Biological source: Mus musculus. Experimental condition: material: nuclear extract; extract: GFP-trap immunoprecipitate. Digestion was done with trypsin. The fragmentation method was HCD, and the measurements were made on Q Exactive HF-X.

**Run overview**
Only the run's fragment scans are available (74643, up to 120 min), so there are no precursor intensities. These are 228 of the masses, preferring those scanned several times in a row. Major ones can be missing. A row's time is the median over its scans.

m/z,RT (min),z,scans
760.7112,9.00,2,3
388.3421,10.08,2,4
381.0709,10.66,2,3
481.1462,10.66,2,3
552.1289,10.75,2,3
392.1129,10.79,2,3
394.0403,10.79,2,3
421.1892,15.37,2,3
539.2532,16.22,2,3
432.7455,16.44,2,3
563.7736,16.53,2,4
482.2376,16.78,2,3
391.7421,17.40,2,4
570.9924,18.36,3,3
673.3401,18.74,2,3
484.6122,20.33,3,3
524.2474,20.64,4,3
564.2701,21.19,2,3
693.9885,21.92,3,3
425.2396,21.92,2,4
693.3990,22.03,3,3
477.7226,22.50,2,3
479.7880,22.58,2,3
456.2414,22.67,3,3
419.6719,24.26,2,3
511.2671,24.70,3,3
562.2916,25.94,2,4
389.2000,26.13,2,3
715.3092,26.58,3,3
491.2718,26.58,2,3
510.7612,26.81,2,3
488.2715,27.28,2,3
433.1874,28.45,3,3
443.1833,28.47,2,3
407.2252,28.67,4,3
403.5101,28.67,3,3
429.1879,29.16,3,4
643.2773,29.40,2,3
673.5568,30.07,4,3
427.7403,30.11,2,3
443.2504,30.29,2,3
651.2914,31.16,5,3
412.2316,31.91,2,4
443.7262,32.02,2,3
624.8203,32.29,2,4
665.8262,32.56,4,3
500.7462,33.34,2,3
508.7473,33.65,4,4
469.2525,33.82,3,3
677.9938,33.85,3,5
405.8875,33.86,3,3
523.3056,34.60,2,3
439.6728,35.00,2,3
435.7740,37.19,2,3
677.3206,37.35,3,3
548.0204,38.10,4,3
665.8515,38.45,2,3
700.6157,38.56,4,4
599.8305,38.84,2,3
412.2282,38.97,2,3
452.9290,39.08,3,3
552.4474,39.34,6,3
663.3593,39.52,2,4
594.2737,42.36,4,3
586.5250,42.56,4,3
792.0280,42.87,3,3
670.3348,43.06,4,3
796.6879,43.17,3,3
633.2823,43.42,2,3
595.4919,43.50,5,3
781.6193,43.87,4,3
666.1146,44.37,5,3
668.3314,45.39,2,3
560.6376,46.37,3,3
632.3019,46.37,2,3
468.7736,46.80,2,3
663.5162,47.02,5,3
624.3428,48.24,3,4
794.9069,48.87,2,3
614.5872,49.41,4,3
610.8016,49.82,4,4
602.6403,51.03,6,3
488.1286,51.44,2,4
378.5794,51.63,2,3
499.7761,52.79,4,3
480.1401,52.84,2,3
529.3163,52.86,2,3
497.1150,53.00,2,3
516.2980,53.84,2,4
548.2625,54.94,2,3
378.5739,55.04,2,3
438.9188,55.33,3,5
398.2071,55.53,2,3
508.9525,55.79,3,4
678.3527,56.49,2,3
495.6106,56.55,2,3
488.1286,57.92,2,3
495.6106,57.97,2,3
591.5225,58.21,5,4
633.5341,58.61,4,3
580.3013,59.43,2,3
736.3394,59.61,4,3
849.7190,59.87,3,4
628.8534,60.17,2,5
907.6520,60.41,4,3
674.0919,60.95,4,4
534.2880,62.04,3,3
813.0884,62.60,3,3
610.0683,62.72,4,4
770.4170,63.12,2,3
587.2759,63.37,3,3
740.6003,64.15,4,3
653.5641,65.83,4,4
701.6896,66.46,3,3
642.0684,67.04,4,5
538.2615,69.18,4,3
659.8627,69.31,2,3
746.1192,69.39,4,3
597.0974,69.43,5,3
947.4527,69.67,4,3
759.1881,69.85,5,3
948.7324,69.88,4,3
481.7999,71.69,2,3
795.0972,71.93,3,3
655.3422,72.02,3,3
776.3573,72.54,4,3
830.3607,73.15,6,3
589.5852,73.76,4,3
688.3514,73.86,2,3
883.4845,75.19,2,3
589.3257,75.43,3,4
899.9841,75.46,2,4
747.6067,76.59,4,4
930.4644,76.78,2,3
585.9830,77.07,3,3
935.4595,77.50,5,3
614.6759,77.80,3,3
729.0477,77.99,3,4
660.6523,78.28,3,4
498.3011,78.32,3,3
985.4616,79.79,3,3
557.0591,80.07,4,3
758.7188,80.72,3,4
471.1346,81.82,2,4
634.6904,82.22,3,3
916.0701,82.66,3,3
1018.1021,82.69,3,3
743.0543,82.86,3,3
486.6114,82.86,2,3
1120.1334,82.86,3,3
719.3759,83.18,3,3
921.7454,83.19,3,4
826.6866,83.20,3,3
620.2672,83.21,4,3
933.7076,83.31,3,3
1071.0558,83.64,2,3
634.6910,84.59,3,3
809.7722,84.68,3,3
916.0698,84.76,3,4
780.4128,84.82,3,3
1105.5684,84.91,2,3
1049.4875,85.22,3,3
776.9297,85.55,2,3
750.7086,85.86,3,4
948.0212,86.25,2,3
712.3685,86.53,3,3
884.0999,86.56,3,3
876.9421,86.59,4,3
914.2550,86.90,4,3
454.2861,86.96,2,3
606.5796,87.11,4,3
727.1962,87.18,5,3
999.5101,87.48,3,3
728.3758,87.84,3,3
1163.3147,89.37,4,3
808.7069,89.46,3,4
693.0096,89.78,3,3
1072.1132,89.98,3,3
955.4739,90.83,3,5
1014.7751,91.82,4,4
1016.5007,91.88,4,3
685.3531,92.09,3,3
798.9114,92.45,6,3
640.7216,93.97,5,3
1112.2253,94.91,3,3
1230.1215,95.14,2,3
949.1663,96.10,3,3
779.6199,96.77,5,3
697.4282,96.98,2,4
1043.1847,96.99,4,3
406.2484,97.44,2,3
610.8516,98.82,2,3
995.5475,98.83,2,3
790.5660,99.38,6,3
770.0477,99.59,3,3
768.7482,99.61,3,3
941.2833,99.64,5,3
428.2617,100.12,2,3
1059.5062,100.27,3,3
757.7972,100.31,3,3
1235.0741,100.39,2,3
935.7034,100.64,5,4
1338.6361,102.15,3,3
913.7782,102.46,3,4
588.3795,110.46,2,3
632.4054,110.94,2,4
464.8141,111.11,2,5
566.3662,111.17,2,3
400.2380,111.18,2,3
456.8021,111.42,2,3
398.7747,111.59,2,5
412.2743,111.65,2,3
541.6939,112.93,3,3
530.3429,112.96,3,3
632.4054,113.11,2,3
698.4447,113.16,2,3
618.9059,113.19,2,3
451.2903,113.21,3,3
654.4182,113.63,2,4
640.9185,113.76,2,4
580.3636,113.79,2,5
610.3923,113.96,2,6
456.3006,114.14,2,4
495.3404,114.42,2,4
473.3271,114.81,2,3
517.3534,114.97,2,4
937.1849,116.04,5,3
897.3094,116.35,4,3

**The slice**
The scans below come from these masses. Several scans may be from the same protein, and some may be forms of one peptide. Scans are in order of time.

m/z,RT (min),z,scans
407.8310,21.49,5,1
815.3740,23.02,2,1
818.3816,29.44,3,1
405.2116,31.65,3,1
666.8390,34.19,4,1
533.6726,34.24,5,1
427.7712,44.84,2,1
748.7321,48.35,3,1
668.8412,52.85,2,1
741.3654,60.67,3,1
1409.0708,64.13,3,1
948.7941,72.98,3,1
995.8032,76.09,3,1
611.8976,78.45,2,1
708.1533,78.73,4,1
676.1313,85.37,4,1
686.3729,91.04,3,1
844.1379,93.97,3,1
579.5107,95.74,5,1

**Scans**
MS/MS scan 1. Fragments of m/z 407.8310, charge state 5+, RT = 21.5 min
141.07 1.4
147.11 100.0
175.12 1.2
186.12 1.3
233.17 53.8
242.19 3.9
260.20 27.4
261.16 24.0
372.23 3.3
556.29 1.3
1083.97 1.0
Assignment: none found

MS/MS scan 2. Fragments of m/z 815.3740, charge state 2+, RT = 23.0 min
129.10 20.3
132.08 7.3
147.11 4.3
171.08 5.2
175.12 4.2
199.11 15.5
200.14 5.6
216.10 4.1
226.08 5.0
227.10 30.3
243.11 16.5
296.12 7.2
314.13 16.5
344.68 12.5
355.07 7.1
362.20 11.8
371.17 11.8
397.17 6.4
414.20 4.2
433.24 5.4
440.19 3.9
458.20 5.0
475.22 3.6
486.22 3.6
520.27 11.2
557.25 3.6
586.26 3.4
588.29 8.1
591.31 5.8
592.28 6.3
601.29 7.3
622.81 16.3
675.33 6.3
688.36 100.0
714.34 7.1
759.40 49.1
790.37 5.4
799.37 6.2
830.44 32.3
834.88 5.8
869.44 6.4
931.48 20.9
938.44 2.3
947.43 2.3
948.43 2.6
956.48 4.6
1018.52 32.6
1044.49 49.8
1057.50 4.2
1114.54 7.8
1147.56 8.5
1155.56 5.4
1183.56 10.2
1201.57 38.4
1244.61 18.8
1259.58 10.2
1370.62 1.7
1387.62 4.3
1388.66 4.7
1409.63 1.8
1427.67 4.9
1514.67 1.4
Assignment: NQQSQPSGQSPQGMR
Match confidence: 0.99
Protein: Histone acetyltransferase p300 (Ep300, B2RWS6)
Ion assignments: 175.12 y(1) | 226.08 b(2)-NH3 | 243.11 b(2) | 371.17 b(3) | 440.19 b(4)-H2O | 458.20 b(4) | 586.26 b(5) | 588.29 y(5) | 675.33 y(6) | 947.43 y(9) | 1044.49 y(10) | 1259.58 y(12) | 1370.62 y(13)-NH3 | 1387.62 y(13)
Probably mixed in: KAKGPEEESTGSPESTAAPASASQK [z=3] - 147.11 y(1) | 200.14 b(2) | 362.20 y(3) | 433.24 y(4) | 520.27 y(5) | 591.31 y(6) | 688.36 y(7) | 759.40 y(8) | 830.44 y(9) | 869.44 b(8) | 931.48 y(10) | 1018.52 y(11) | 1114.54 b(11) | 1147.56 y(12) | 1201.57 b(12) | 1244.61 y(13) | 1388.66 y(15) | 1427.67 b(14)

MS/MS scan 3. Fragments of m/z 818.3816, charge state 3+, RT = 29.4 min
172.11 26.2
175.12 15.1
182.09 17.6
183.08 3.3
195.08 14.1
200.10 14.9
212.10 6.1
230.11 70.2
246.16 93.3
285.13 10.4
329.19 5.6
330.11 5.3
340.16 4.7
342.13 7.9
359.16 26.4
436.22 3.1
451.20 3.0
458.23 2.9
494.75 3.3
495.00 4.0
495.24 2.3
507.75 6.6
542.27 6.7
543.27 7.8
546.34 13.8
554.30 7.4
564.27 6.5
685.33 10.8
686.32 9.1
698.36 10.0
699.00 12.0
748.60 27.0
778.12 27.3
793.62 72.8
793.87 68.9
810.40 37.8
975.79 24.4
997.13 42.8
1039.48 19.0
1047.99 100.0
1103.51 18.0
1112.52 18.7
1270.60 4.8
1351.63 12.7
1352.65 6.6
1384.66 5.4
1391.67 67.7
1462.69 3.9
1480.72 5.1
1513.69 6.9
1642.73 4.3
Assignment: TQEPAGNLEENTNDKNSGPQGPR
Match confidence: 0.90
Protein: Cyclin-dependent kinase 12 (Cdk12, Q14AX6)
Ion assignments: 175.12 y(1) | 212.10 b(2)-H2O | 230.11 b(2) | 329.19 y(3) | 340.16 internal-PAGN | 342.13 b(3)-NH3 | 359.16 b(3) | 554.30 y(5) | 698.36 y(7) | 699.00 y(20)³⁺ | 1039.48 y(20)-NH3²⁺ | 1047.99 y(20)²⁺ | 1103.51 y(21)-H2O²⁺ | 1112.52 y(21)²⁺ | 1270.60 y(12) | 1384.66 y(13) | 1513.69 y(14) | 1642.73 y(15)

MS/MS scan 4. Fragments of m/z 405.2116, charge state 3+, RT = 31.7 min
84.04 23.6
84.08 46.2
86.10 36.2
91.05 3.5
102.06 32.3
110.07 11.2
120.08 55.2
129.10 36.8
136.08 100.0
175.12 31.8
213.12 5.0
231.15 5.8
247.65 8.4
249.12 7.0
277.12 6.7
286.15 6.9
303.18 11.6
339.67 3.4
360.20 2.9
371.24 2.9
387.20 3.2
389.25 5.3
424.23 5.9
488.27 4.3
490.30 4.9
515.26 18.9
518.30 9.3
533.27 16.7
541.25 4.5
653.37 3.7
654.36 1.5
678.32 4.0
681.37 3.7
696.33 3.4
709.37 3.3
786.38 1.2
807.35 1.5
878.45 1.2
Assignment: KIFEYETQR
Match confidence: 0.99
Protein: Emerin (Emd, O08579)
Ion assignments: 84.04 imm(E-H2O) | 84.08 imm(K-NH3) | 86.10 imm(L/I) | 102.06 imm(E) | 120.08 imm(F) | 136.08 imm(Y) | 175.12 y(1) | 249.12 internal-FE-CO | 277.12 internal-FE | 286.15 y(2)-NH3 | 303.18 y(2) | 339.67 y(5)-H2O²⁺ | 371.24 b(3)-H2O | 387.20 y(3)-NH3 | 389.25 b(3) | 490.30 a(4) | 515.26 y(4)-H2O | 518.30 b(4) | 533.27 y(4) | 653.37 a(5) | 678.32 y(5)-H2O | 681.37 b(5) | 696.33 y(5) | 807.35 y(6)-H2O

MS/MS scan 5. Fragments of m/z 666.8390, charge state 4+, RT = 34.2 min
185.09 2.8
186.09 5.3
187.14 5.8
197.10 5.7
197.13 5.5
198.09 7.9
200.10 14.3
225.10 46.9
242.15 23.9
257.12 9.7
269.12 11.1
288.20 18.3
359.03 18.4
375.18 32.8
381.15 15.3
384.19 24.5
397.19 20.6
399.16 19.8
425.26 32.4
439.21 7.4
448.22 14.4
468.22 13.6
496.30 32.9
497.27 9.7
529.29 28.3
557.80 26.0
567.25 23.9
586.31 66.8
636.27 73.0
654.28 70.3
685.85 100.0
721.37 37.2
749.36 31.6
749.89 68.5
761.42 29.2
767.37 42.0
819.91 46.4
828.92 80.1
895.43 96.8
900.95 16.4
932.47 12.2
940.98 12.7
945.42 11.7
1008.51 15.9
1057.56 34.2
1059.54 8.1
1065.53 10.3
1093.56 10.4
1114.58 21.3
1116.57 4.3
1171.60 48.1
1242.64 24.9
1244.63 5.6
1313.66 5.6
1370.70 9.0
Assignment: SHSSPASLQLGTGAGAAGGPAQQHAHLR
Match confidence: 0.99
Protein: WW domain-containing transcription regulator protein 1 (Wwtr1, Q9EPK5)
Ion assignments: 185.09 internal-SP | 186.09 internal-GAG | 197.10 a(2) | 200.10 internal-AQ | 225.10 b(2) | 242.15 internal-LQ | 257.12 internal-QQ | 288.20 y(2) | 375.18 b(8)-H2O²⁺ | 381.15 b(4)-H2O | 384.19 b(8)²⁺ | 399.16 b(4) | 425.26 y(3) | 439.21 b(9)-H2O²⁺ | 448.22 b(9)²⁺ | 496.30 y(4) | 497.27 internal-PASLQ | 529.29 y(9)²⁺ | 557.80 y(10)²⁺ | 567.25 b(6) | 586.31 y(11)²⁺ | 636.27 b(7)-H2O | 654.28 b(7) | 685.85 y(14)²⁺ | 721.37 y(15)²⁺ | 749.36 b(8)-H2O | 749.89 y(16)²⁺ | 761.42 y(6) | 767.37 b(8) | 819.91 y(18)-H2O²⁺ | 828.92 y(18)²⁺ | 895.43 b(9) | 940.98 y(20)-NH3²⁺ | 1008.51 b(10) | 1057.56 y(9) | 1065.53 b(11) | 1114.58 y(10) | 1171.60 y(11) | 1242.64 y(12) | 1370.70 y(14)

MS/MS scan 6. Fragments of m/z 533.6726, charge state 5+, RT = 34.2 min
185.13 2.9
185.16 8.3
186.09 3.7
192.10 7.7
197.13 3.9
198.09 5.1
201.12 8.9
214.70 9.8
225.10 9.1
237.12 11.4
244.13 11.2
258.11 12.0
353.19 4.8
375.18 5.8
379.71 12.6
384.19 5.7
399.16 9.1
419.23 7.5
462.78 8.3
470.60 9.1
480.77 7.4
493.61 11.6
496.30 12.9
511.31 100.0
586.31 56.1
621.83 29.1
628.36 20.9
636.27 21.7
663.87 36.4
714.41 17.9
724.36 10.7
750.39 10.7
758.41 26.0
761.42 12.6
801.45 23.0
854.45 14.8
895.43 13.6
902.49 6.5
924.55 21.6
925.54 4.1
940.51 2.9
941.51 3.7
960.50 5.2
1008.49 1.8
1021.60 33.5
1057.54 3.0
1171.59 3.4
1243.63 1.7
The same neutral mass as scan 5, at another charge and at about the same time. Shared peaks include scan 5's b(8)²⁺, b(9), b(10), y(4), y(6), y(9), y(11) and y(11)²⁺.
Assignment: SHSSPASLQLGTGAGAAGGPAQQHAHLR
Match confidence: 0.90
Protein: WW domain-containing transcription regulator protein 1 (Wwtr1, Q9EPK5)
Ion assignments: 186.09 internal-GAG | 225.10 b(2) | 353.19 y(9)³⁺ | 375.18 b(8)-H2O²⁺ | 384.19 b(8)²⁺ | 399.16 b(4) | 480.77 y(8)²⁺ | 496.30 y(4) | 586.31 y(11)²⁺ | 621.83 y(12)²⁺ | 636.27 b(7)-H2O | 761.42 y(6) | 895.43 b(9) | 960.50 y(8) | 1008.49 b(10) | 1057.54 y(9) | 1171.59 y(11)

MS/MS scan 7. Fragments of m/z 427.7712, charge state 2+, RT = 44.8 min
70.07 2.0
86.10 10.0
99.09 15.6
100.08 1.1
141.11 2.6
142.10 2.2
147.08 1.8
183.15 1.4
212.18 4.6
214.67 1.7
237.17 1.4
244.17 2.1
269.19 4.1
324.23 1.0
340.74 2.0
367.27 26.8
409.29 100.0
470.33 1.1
Assignment: SSPIILPK
Match confidence: 0.90
Protein: Cyclin-dependent kinase 12 (Cdk12, Q14AX6)
Ion assignments: 70.07 imm(P) | 86.10 imm(L/I) | 147.08 a(2) | 244.17 y(2) | 340.74 y(6)²⁺ | 470.33 y(4)

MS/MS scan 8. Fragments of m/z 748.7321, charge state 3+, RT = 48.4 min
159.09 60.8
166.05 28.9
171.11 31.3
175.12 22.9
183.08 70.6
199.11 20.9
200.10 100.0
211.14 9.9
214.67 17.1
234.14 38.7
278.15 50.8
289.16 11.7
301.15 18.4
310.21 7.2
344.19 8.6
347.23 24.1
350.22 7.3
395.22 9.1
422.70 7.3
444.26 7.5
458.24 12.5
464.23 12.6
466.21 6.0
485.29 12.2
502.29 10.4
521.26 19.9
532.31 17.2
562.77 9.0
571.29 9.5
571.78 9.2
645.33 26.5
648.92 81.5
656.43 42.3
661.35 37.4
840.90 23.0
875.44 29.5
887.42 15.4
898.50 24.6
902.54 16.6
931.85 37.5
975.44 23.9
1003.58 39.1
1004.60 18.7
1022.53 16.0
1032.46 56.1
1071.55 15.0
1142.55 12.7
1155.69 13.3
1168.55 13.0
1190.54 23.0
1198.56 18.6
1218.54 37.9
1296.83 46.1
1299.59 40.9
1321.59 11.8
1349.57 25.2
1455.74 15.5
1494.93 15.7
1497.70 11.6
Assignment: unidentified
Several fragments fit a peptide of similar m/z: TRAETMGPMGWMK [z=2] - 278.15 y(2) | 458.24 b(4) | 464.23 y(3) | 521.26 y(4) | 975.44 b(9) | 1032.46 b(10) | 1218.54 b(11) | 1349.57 b(12)

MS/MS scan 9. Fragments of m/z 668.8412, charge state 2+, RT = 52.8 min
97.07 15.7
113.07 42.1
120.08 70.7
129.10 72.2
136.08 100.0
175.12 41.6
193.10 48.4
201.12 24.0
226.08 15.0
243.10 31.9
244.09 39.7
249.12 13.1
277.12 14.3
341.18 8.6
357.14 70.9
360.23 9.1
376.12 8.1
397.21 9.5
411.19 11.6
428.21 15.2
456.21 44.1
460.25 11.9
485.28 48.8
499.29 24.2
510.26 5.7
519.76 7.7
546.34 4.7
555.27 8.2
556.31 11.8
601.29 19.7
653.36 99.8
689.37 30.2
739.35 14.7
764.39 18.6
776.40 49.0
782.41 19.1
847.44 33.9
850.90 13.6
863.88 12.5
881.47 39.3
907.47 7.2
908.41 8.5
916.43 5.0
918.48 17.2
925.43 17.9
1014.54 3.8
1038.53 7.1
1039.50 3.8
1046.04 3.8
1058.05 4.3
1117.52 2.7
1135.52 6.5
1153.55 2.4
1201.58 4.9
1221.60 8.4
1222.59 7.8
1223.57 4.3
Assignment: [Acetyl]-AENVVEPGPPSAK
Match confidence: 0.99
Protein: Histone acetyltransferase p300 (Ep300, B2RWS6)
Ion assignments: 129.10 y(1)-H2O | 201.12 y(2)-NH3 | 243.10 b(2) | 357.14 b(3) | 428.21 a(4) | 456.21 b(4) | 499.29 y(5) | 555.27 b(5) | 556.31 y(6) | 653.36 y(7) | 764.39 y(8)-H2O | 782.41 y(8) | 881.47 y(9)

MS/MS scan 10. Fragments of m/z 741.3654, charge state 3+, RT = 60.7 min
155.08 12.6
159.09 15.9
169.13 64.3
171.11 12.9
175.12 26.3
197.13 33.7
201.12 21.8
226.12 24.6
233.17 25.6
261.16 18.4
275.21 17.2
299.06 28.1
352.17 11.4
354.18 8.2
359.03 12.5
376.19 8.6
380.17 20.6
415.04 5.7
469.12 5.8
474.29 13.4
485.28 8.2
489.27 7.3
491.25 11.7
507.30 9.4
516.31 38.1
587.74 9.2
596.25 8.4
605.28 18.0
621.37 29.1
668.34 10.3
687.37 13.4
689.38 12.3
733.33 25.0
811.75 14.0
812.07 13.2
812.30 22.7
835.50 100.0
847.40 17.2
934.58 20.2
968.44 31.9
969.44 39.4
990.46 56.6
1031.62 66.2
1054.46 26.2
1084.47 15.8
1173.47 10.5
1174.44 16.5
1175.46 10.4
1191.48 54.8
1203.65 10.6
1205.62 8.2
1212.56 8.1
Assignment: ANGHPQQNGDGDPVTLFEVVK
Match confidence: 0.90
Protein: Cohesin subunit SA-1 (Stag1, Q9D3E6)
Ion assignments: 352.17 a(4) | 354.18 internal-PQQ | 376.19 internal-FEV | 380.17 b(4) | 474.29 y(4) | 489.27 internal-LFEV | 491.25 internal-TLFE | 507.30 y(9)-H2O²⁺ | 516.31 y(9)²⁺ | 587.74 b(12)-NH3²⁺ | 596.25 b(12)²⁺ | 605.28 b(6) | 621.37 y(5) | 687.37 internal-PVTLFE | 733.33 b(7) | 835.50 y(7) | 847.40 b(8) | 1031.62 y(9) | 1173.47 b(12)-H2O | 1174.44 b(12)-NH3 | 1191.48 b(12) | 1203.65 y(11)

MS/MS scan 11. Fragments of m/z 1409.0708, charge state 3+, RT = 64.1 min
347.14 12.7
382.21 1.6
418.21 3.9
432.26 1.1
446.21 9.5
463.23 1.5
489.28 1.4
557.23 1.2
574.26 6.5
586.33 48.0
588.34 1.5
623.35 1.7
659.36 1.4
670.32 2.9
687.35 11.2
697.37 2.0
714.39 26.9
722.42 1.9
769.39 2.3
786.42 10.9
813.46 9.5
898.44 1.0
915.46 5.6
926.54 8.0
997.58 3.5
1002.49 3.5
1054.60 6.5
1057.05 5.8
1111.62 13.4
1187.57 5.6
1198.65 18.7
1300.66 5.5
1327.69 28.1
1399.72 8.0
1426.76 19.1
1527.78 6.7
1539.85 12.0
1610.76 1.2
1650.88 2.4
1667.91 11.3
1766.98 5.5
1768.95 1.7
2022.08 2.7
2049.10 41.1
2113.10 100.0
Assignment: ILAPRHVWSQHTLPITDLHCGFGGPMARVATASLDQTVK via the M+1 peak
Match confidence: 0.60
Protein: WD repeat-containing protein 18 (Wdr18, Q4VBE8), if the peptide is right
Ion assignments: 586.33 b(10)-NH3²⁺ | 1187.57 y(23)²⁺ | 1399.72 y(27)²⁺ | 1426.76 b(12) | 1539.85 b(13)

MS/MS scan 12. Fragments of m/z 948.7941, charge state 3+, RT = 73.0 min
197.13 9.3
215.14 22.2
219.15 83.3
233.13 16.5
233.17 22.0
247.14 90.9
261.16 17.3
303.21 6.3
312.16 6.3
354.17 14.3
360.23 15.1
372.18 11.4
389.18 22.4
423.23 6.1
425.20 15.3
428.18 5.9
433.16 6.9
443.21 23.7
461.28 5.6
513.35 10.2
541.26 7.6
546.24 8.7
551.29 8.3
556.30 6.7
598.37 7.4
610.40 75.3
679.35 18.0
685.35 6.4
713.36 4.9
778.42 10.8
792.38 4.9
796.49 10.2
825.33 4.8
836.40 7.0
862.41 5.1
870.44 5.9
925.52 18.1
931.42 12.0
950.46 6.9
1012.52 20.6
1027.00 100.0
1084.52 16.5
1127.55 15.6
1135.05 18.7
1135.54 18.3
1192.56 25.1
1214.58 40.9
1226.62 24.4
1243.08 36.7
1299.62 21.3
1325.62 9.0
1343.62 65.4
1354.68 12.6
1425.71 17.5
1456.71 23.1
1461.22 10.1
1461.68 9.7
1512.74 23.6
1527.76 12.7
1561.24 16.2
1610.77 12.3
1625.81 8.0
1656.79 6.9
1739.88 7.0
Assignment: VFLTDTDPSENLSAQGEDEWPPLRK
Match confidence: 0.75
Ion assignments: 197.13 internal-LT-H2O | 215.14 internal-LT | 219.15 a(2) | 233.17 internal-FL-CO | 247.14 b(2) | 261.16 internal-FL | 303.21 y(2) | 360.23 b(3) | 428.18 internal-PSEN | 433.16 internal-TDTD | 461.28 b(4) | 513.35 y(4) | 541.26 internal-PSENL | 610.40 y(5) | 713.36 y(12)²⁺ | 792.38 b(7) | 796.49 y(6) | 870.44 y(15)²⁺ | 925.52 y(7) | 1027.00 y(18)²⁺ | 1084.52 y(19)²⁺ | 1135.05 y(20)²⁺ | 1192.56 y(21)²⁺ | 1226.62 y(10) | 1243.08 y(22)²⁺ | 1299.62 y(23)²⁺ | 1354.68 y(11) | 1425.71 y(12) | 1512.74 y(13) | 1625.81 y(14) | 1739.88 y(15)

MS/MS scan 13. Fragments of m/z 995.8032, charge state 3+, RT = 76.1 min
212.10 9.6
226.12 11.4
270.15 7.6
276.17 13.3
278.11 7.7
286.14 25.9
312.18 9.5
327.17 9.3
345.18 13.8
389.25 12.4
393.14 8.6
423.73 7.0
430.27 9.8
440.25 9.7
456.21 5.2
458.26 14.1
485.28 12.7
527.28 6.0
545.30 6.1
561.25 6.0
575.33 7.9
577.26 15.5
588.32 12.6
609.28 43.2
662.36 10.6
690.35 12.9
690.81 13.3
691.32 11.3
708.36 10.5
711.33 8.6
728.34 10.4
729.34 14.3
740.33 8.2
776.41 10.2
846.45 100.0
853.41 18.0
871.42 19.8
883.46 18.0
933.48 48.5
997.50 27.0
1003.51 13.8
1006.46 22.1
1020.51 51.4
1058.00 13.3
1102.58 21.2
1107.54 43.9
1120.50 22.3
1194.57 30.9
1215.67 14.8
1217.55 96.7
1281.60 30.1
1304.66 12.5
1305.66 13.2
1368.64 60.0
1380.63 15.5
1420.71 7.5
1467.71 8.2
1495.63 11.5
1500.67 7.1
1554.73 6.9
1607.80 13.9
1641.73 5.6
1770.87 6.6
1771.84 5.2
Assignment: SSLGLSYYPTSSTSSVSSSSSSPSSWLTR
Match confidence: 0.99
Protein: Emerin (Emd, O08579)
Ion assignments: 270.15 b(3)-H2O | 276.17 y(2) | 286.14 internal-PTS | 327.17 b(4)-H2O | 345.18 b(4) | 389.25 y(3) | 423.73 y(7)²⁺ | 430.27 a(5) | 440.25 b(5)-H2O | 458.26 b(5) | 527.28 b(6)-H2O | 545.30 b(6) | 561.25 internal-PTSSTS | 575.33 y(4) | 662.36 y(5) | 690.35 b(7)-H2O | 708.36 b(7) | 846.45 y(7) | 853.41 b(8)-H2O | 871.42 b(8) | 933.48 y(8) | 1020.51 y(9) | 1058.00 y(21)²⁺ | 1107.54 y(10) | 1194.57 y(11) | 1281.60 y(12) | 1368.64 y(13) | 1467.71 y(14) | 1500.67 b(15)-H2O | 1554.73 y(15)

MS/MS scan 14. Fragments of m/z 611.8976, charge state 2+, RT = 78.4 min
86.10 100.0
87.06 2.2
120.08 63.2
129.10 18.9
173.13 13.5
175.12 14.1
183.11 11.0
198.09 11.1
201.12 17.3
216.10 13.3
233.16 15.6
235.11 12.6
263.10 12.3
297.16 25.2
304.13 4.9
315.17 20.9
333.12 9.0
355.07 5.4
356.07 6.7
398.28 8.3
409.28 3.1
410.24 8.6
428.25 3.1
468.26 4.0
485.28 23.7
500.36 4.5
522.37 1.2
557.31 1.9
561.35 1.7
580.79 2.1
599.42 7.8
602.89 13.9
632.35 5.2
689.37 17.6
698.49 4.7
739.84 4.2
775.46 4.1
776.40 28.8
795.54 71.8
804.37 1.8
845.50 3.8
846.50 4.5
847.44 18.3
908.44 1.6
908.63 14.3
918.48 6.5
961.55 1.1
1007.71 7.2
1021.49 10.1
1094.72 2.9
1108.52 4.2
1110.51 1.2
Assignment: QSVLPVVILVR
Match confidence: 0.99
Protein: Leucine-rich repeat and WD repeat-containing protein 1 (LRWD1, Q8BUI3)
Ion assignments: 86.10 imm(L/I) | 175.12 y(1) | 198.09 b(2)-H2O | 216.10 b(2) | 297.16 b(3)-H2O | 315.17 b(3) | 398.28 y(7)²⁺ | 409.28 internal-VLPV | 410.24 b(4)-H2O | 428.25 b(4) | 500.36 y(4) | 522.37 internal-PVVIL | 599.42 y(5) | 602.89 precursor-H2O²⁺ | 698.49 y(6) | 795.54 y(7) | 908.63 y(8) | 1007.71 y(9) | 1094.72 y(10)

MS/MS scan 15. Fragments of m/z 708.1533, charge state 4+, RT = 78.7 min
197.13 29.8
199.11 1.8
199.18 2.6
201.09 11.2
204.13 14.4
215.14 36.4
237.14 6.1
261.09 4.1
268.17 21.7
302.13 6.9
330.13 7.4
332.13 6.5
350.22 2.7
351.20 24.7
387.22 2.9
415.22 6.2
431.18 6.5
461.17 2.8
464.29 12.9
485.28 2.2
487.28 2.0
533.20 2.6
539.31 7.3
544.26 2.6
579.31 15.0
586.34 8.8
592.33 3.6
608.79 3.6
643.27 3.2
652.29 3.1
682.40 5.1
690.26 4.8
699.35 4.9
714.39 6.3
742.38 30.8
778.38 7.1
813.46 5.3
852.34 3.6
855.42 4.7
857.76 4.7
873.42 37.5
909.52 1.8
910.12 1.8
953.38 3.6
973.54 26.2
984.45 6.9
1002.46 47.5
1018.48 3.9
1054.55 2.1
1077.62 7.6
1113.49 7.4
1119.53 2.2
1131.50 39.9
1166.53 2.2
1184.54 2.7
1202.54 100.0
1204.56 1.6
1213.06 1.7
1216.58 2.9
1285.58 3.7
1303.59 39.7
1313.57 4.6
Assignment: KLRELDLSNNLLETLPANLGLSHLR
Match confidence: 0.60
Protein: Leucine-rich repeat and WD repeat-containing protein 1 (LRWD1, Q8BUI3), if the peptide is right
Ion assignments: 539.31 y(10)²⁺ | 592.33 b(10)²⁺ | 682.40 y(6) | 909.52 y(8) | 1077.62 y(10)
Probably mixed in: ITAEEMYDIFGK [z=2] - 204.13 y(2) | 215.14 b(2) | 351.20 y(3) | 415.22 b(4) | 464.29 y(4) | 544.26 b(5) | 579.31 y(5) | 742.38 y(6) | 873.42 y(7) | 1002.46 y(8) | 1131.50 y(9) | 1202.54 y(10) | 1303.59 y(11)

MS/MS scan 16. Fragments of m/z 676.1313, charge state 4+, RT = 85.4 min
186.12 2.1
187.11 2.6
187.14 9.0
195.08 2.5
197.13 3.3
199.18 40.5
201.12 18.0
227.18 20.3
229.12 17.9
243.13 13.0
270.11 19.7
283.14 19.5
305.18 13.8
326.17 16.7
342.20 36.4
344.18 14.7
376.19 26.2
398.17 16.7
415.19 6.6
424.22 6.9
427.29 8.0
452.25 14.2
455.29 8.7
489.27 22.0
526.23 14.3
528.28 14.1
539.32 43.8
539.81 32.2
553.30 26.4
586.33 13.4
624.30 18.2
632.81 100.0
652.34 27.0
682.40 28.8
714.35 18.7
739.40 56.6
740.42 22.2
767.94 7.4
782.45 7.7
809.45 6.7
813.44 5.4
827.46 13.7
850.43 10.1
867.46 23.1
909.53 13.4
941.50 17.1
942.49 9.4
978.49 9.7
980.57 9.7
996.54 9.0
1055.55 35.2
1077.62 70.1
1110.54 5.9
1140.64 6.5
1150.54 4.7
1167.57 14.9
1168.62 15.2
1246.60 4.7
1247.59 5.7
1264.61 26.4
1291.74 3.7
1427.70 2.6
Assignment: LRELDLSNNLLETLPANLGLSHLR
Match confidence: 0.90
Protein: Leucine-rich repeat and WD repeat-containing protein 1 (LRWD1, Q8BUI3)
Ion assignments: 283.14 internal-PAN | 326.17 internal-LET-H2O | 342.20 internal-LDL | 344.18 internal-LET | 528.28 b(9)²⁺ | 539.32 y(10)²⁺ | 682.40 y(6) | 740.42 b(6) | 809.45 b(7)-H2O | 827.46 b(7) | 909.53 y(8) | 941.50 b(8) | 980.57 y(9) | 1055.55 b(9) | 1077.62 y(10) | 1140.64 a(10) | 1168.62 b(10) | 1291.74 y(12)

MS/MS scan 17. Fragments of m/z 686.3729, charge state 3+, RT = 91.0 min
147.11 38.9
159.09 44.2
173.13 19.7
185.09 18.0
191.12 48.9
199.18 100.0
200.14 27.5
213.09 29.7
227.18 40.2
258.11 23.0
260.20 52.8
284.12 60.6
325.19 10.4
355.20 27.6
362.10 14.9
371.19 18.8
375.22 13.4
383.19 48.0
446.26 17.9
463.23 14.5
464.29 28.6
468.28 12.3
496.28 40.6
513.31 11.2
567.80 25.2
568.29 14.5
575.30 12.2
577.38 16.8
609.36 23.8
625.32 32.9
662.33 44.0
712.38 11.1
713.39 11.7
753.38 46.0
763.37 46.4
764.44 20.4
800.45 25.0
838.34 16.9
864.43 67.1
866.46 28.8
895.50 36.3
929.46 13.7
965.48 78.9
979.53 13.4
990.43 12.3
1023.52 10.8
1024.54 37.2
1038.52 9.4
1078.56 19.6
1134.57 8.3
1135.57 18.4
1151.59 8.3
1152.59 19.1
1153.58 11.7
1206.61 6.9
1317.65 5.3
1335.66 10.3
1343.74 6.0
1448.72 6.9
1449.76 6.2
Assignment: LLPDAVLEQLTTTSEADIK
Match confidence: 0.75
Ion assignments: 147.11 y(1) | 199.18 a(2) | 227.18 b(2) | 260.20 y(2) | 284.12 internal-PDA | 371.19 internal-LEQ | 375.22 y(3) | 383.19 internal-PDAV | 446.26 y(4) | 496.28 internal-PDAVL | 575.30 y(5) | 609.36 b(6) | 625.32 internal-PDAVLE | 662.33 y(6) | 763.37 y(7) | 864.43 y(8) | 965.48 y(9) | 979.53 b(9) | 1078.56 y(10) | 1206.61 y(11) | 1317.65 y(12)-H2O | 1335.66 y(12) | 1448.72 y(13)

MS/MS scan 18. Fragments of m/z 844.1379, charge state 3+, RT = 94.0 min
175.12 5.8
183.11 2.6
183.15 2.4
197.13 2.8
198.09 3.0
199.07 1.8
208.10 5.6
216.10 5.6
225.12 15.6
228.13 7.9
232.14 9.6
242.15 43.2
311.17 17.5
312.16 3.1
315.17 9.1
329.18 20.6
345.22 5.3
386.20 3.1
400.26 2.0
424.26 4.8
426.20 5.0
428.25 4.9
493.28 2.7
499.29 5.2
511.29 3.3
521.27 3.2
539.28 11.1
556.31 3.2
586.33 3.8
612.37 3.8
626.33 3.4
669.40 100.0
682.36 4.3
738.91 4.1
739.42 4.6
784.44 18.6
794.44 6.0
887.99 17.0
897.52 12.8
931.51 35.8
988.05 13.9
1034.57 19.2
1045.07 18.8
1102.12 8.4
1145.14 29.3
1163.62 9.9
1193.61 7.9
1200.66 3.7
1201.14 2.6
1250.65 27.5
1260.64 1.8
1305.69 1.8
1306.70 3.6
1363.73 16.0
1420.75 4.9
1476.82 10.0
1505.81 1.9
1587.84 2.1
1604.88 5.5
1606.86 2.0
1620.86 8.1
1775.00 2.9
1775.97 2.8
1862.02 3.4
Assignment: IQSLNLSGLQLLSEHLDPNLLGR
Match confidence: 0.99
Protein: Leucine-rich repeat and WD repeat-containing protein 1 (LRWD1, Q8BUI3)
Ion assignments: 175.12 y(1) | 198.09 internal-QS-H2O | 216.10 internal-QS | 225.12 b(2)-NH3 | 228.13 internal-LN | 232.14 y(2) | 242.15 b(2) | 311.17 b(3)-H2O | 312.16 b(3)-NH3 | 315.17 internal-SLN | 329.18 b(3) | 345.22 y(3) | 386.20 internal-SGLQ | 424.26 b(4)-H2O | 428.25 internal-SLNL | 539.28 b(5)-NH3 | 556.31 b(5) | 682.36 y(12)²⁺ | 738.91 y(13)²⁺ | 739.42 y(13)²⁺ iso1 | 784.44 y(7) | 794.44 y(14)-NH3²⁺ | 887.99 y(16)²⁺ | 897.52 y(8) | 931.51 b(17)²⁺ | 988.05 y(18)²⁺ | 1034.57 y(9) | 1045.07 y(19)²⁺ | 1145.14 y(21)²⁺ | 1163.62 y(10) | 1200.66 y(22)-NH3²⁺ | 1250.65 y(11) | 1363.73 y(12) | 1476.82 y(13) | 1587.84 y(14)-NH3 | 1604.88 y(14)

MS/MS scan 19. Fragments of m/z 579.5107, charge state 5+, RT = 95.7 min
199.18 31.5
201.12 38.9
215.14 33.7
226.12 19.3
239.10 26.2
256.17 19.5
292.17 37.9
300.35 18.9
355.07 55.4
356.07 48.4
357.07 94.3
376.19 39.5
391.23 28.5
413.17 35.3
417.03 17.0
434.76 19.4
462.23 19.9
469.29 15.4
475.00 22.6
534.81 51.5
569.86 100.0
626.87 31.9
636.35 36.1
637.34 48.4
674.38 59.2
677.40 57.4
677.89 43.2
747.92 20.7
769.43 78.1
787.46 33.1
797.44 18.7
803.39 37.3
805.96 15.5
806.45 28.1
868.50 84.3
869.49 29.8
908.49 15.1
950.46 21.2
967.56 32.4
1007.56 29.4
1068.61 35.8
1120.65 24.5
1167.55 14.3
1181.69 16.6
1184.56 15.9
Assignment: YKVPGEEFFSVAWTALTVVTQAGHKK
Match confidence: 0.99
Protein: Leucine-rich repeat and WD repeat-containing protein 1 (LRWD1, Q8BUI3)
Ion assignments: 292.17 b(2) | 391.23 b(3) | 413.17 internal-PGEE | 434.76 y(8)²⁺ | 469.29 y(4) | 534.81 y(10)²⁺ | 626.87 y(12)²⁺ | 677.40 y(13)²⁺ | 769.43 y(7) | 797.44 y(15)-NH3²⁺ | 803.39 b(7) | 805.96 y(15)²⁺ | 806.45 y(15)²⁺ iso1 | 868.50 y(8) | 950.46 b(8) | 967.56 y(9) | 1068.61 y(10) | 1167.55 b(10)-NH3 | 1181.69 y(11) | 1184.56 b(10)

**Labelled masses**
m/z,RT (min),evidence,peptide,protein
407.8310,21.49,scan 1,not assigned,-
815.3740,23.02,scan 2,NQQSQPSGQSPQGMR,Ep300
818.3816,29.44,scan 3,TQEPAGNLEENTNDKNSGPQGPR,Cdk12
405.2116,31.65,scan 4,KIFEYETQR,Emd
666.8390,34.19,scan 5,SHSSPASLQLGTGAGAAGGPAQQHAHLR,Wwtr1
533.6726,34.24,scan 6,SHSSPASLQLGTGAGAAGGPAQQHAHLR,Wwtr1
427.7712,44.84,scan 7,SSPIILPK,Cdk12
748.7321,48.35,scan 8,not assigned,-
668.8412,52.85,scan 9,[Acetyl]-AENVVEPGPPSAK,Ep300
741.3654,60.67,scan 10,ANGHPQQNGDGDPVTLFEVVK,Stag1
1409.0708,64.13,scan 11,ILAPRHVWSQHTLPITDLHCGFGGPMARVATASLDQTVK via the M+1 peak (uncertain),"Wdr18, if the peptide is right"
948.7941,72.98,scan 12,VFLTDTDPSENLSAQGEDEWPPLRK (uncertain),-
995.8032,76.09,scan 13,SSLGLSYYPTSSTSSVSSSSSSPSSWLTR,Emd
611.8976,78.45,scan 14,QSVLPVVILVR,LRWD1
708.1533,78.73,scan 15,KLRELDLSNNLLETLPANLGLSHLR (uncertain),"LRWD1, if the peptide is right"
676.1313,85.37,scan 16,LRELDLSNNLLETLPANLGLSHLR,LRWD1
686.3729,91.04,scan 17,LLPDAVLEQLTTTSEADIK (uncertain),-
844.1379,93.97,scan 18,IQSLNLSGLQLLSEHLDPNLLGR,LRWD1
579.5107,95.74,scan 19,YKVPGEEFFSVAWTALTVVTQAGHKK,LRWD1

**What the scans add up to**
- Scans 2 and 9: 2 peptides of Histone acetyltransferase p300 (Ep300, B2RWS6). These scans cover residues 2-14 and 491-505 of its 2412 residues.
- Scans 3 and 7: 2 peptides of Cyclin-dependent kinase 12 (Cdk12, Q14AX6). These scans cover residues 421-428 and 1216-1238 of its 1484 residues.
- Scans 4 and 13: 2 peptides of Emerin (Emd, O08579). These scans cover residues 37-45 and 176-204 of its 259 residues.
- Scans 14, 16, 18 and 19: 4 peptides of Leucine-rich repeat and WD repeat-containing protein 1 (LRWD1, Q8BUI3). These scans cover residues 23-45, 49-72, 337-362 and 538-548 of its 648 residues. Scan 15 may belong here too.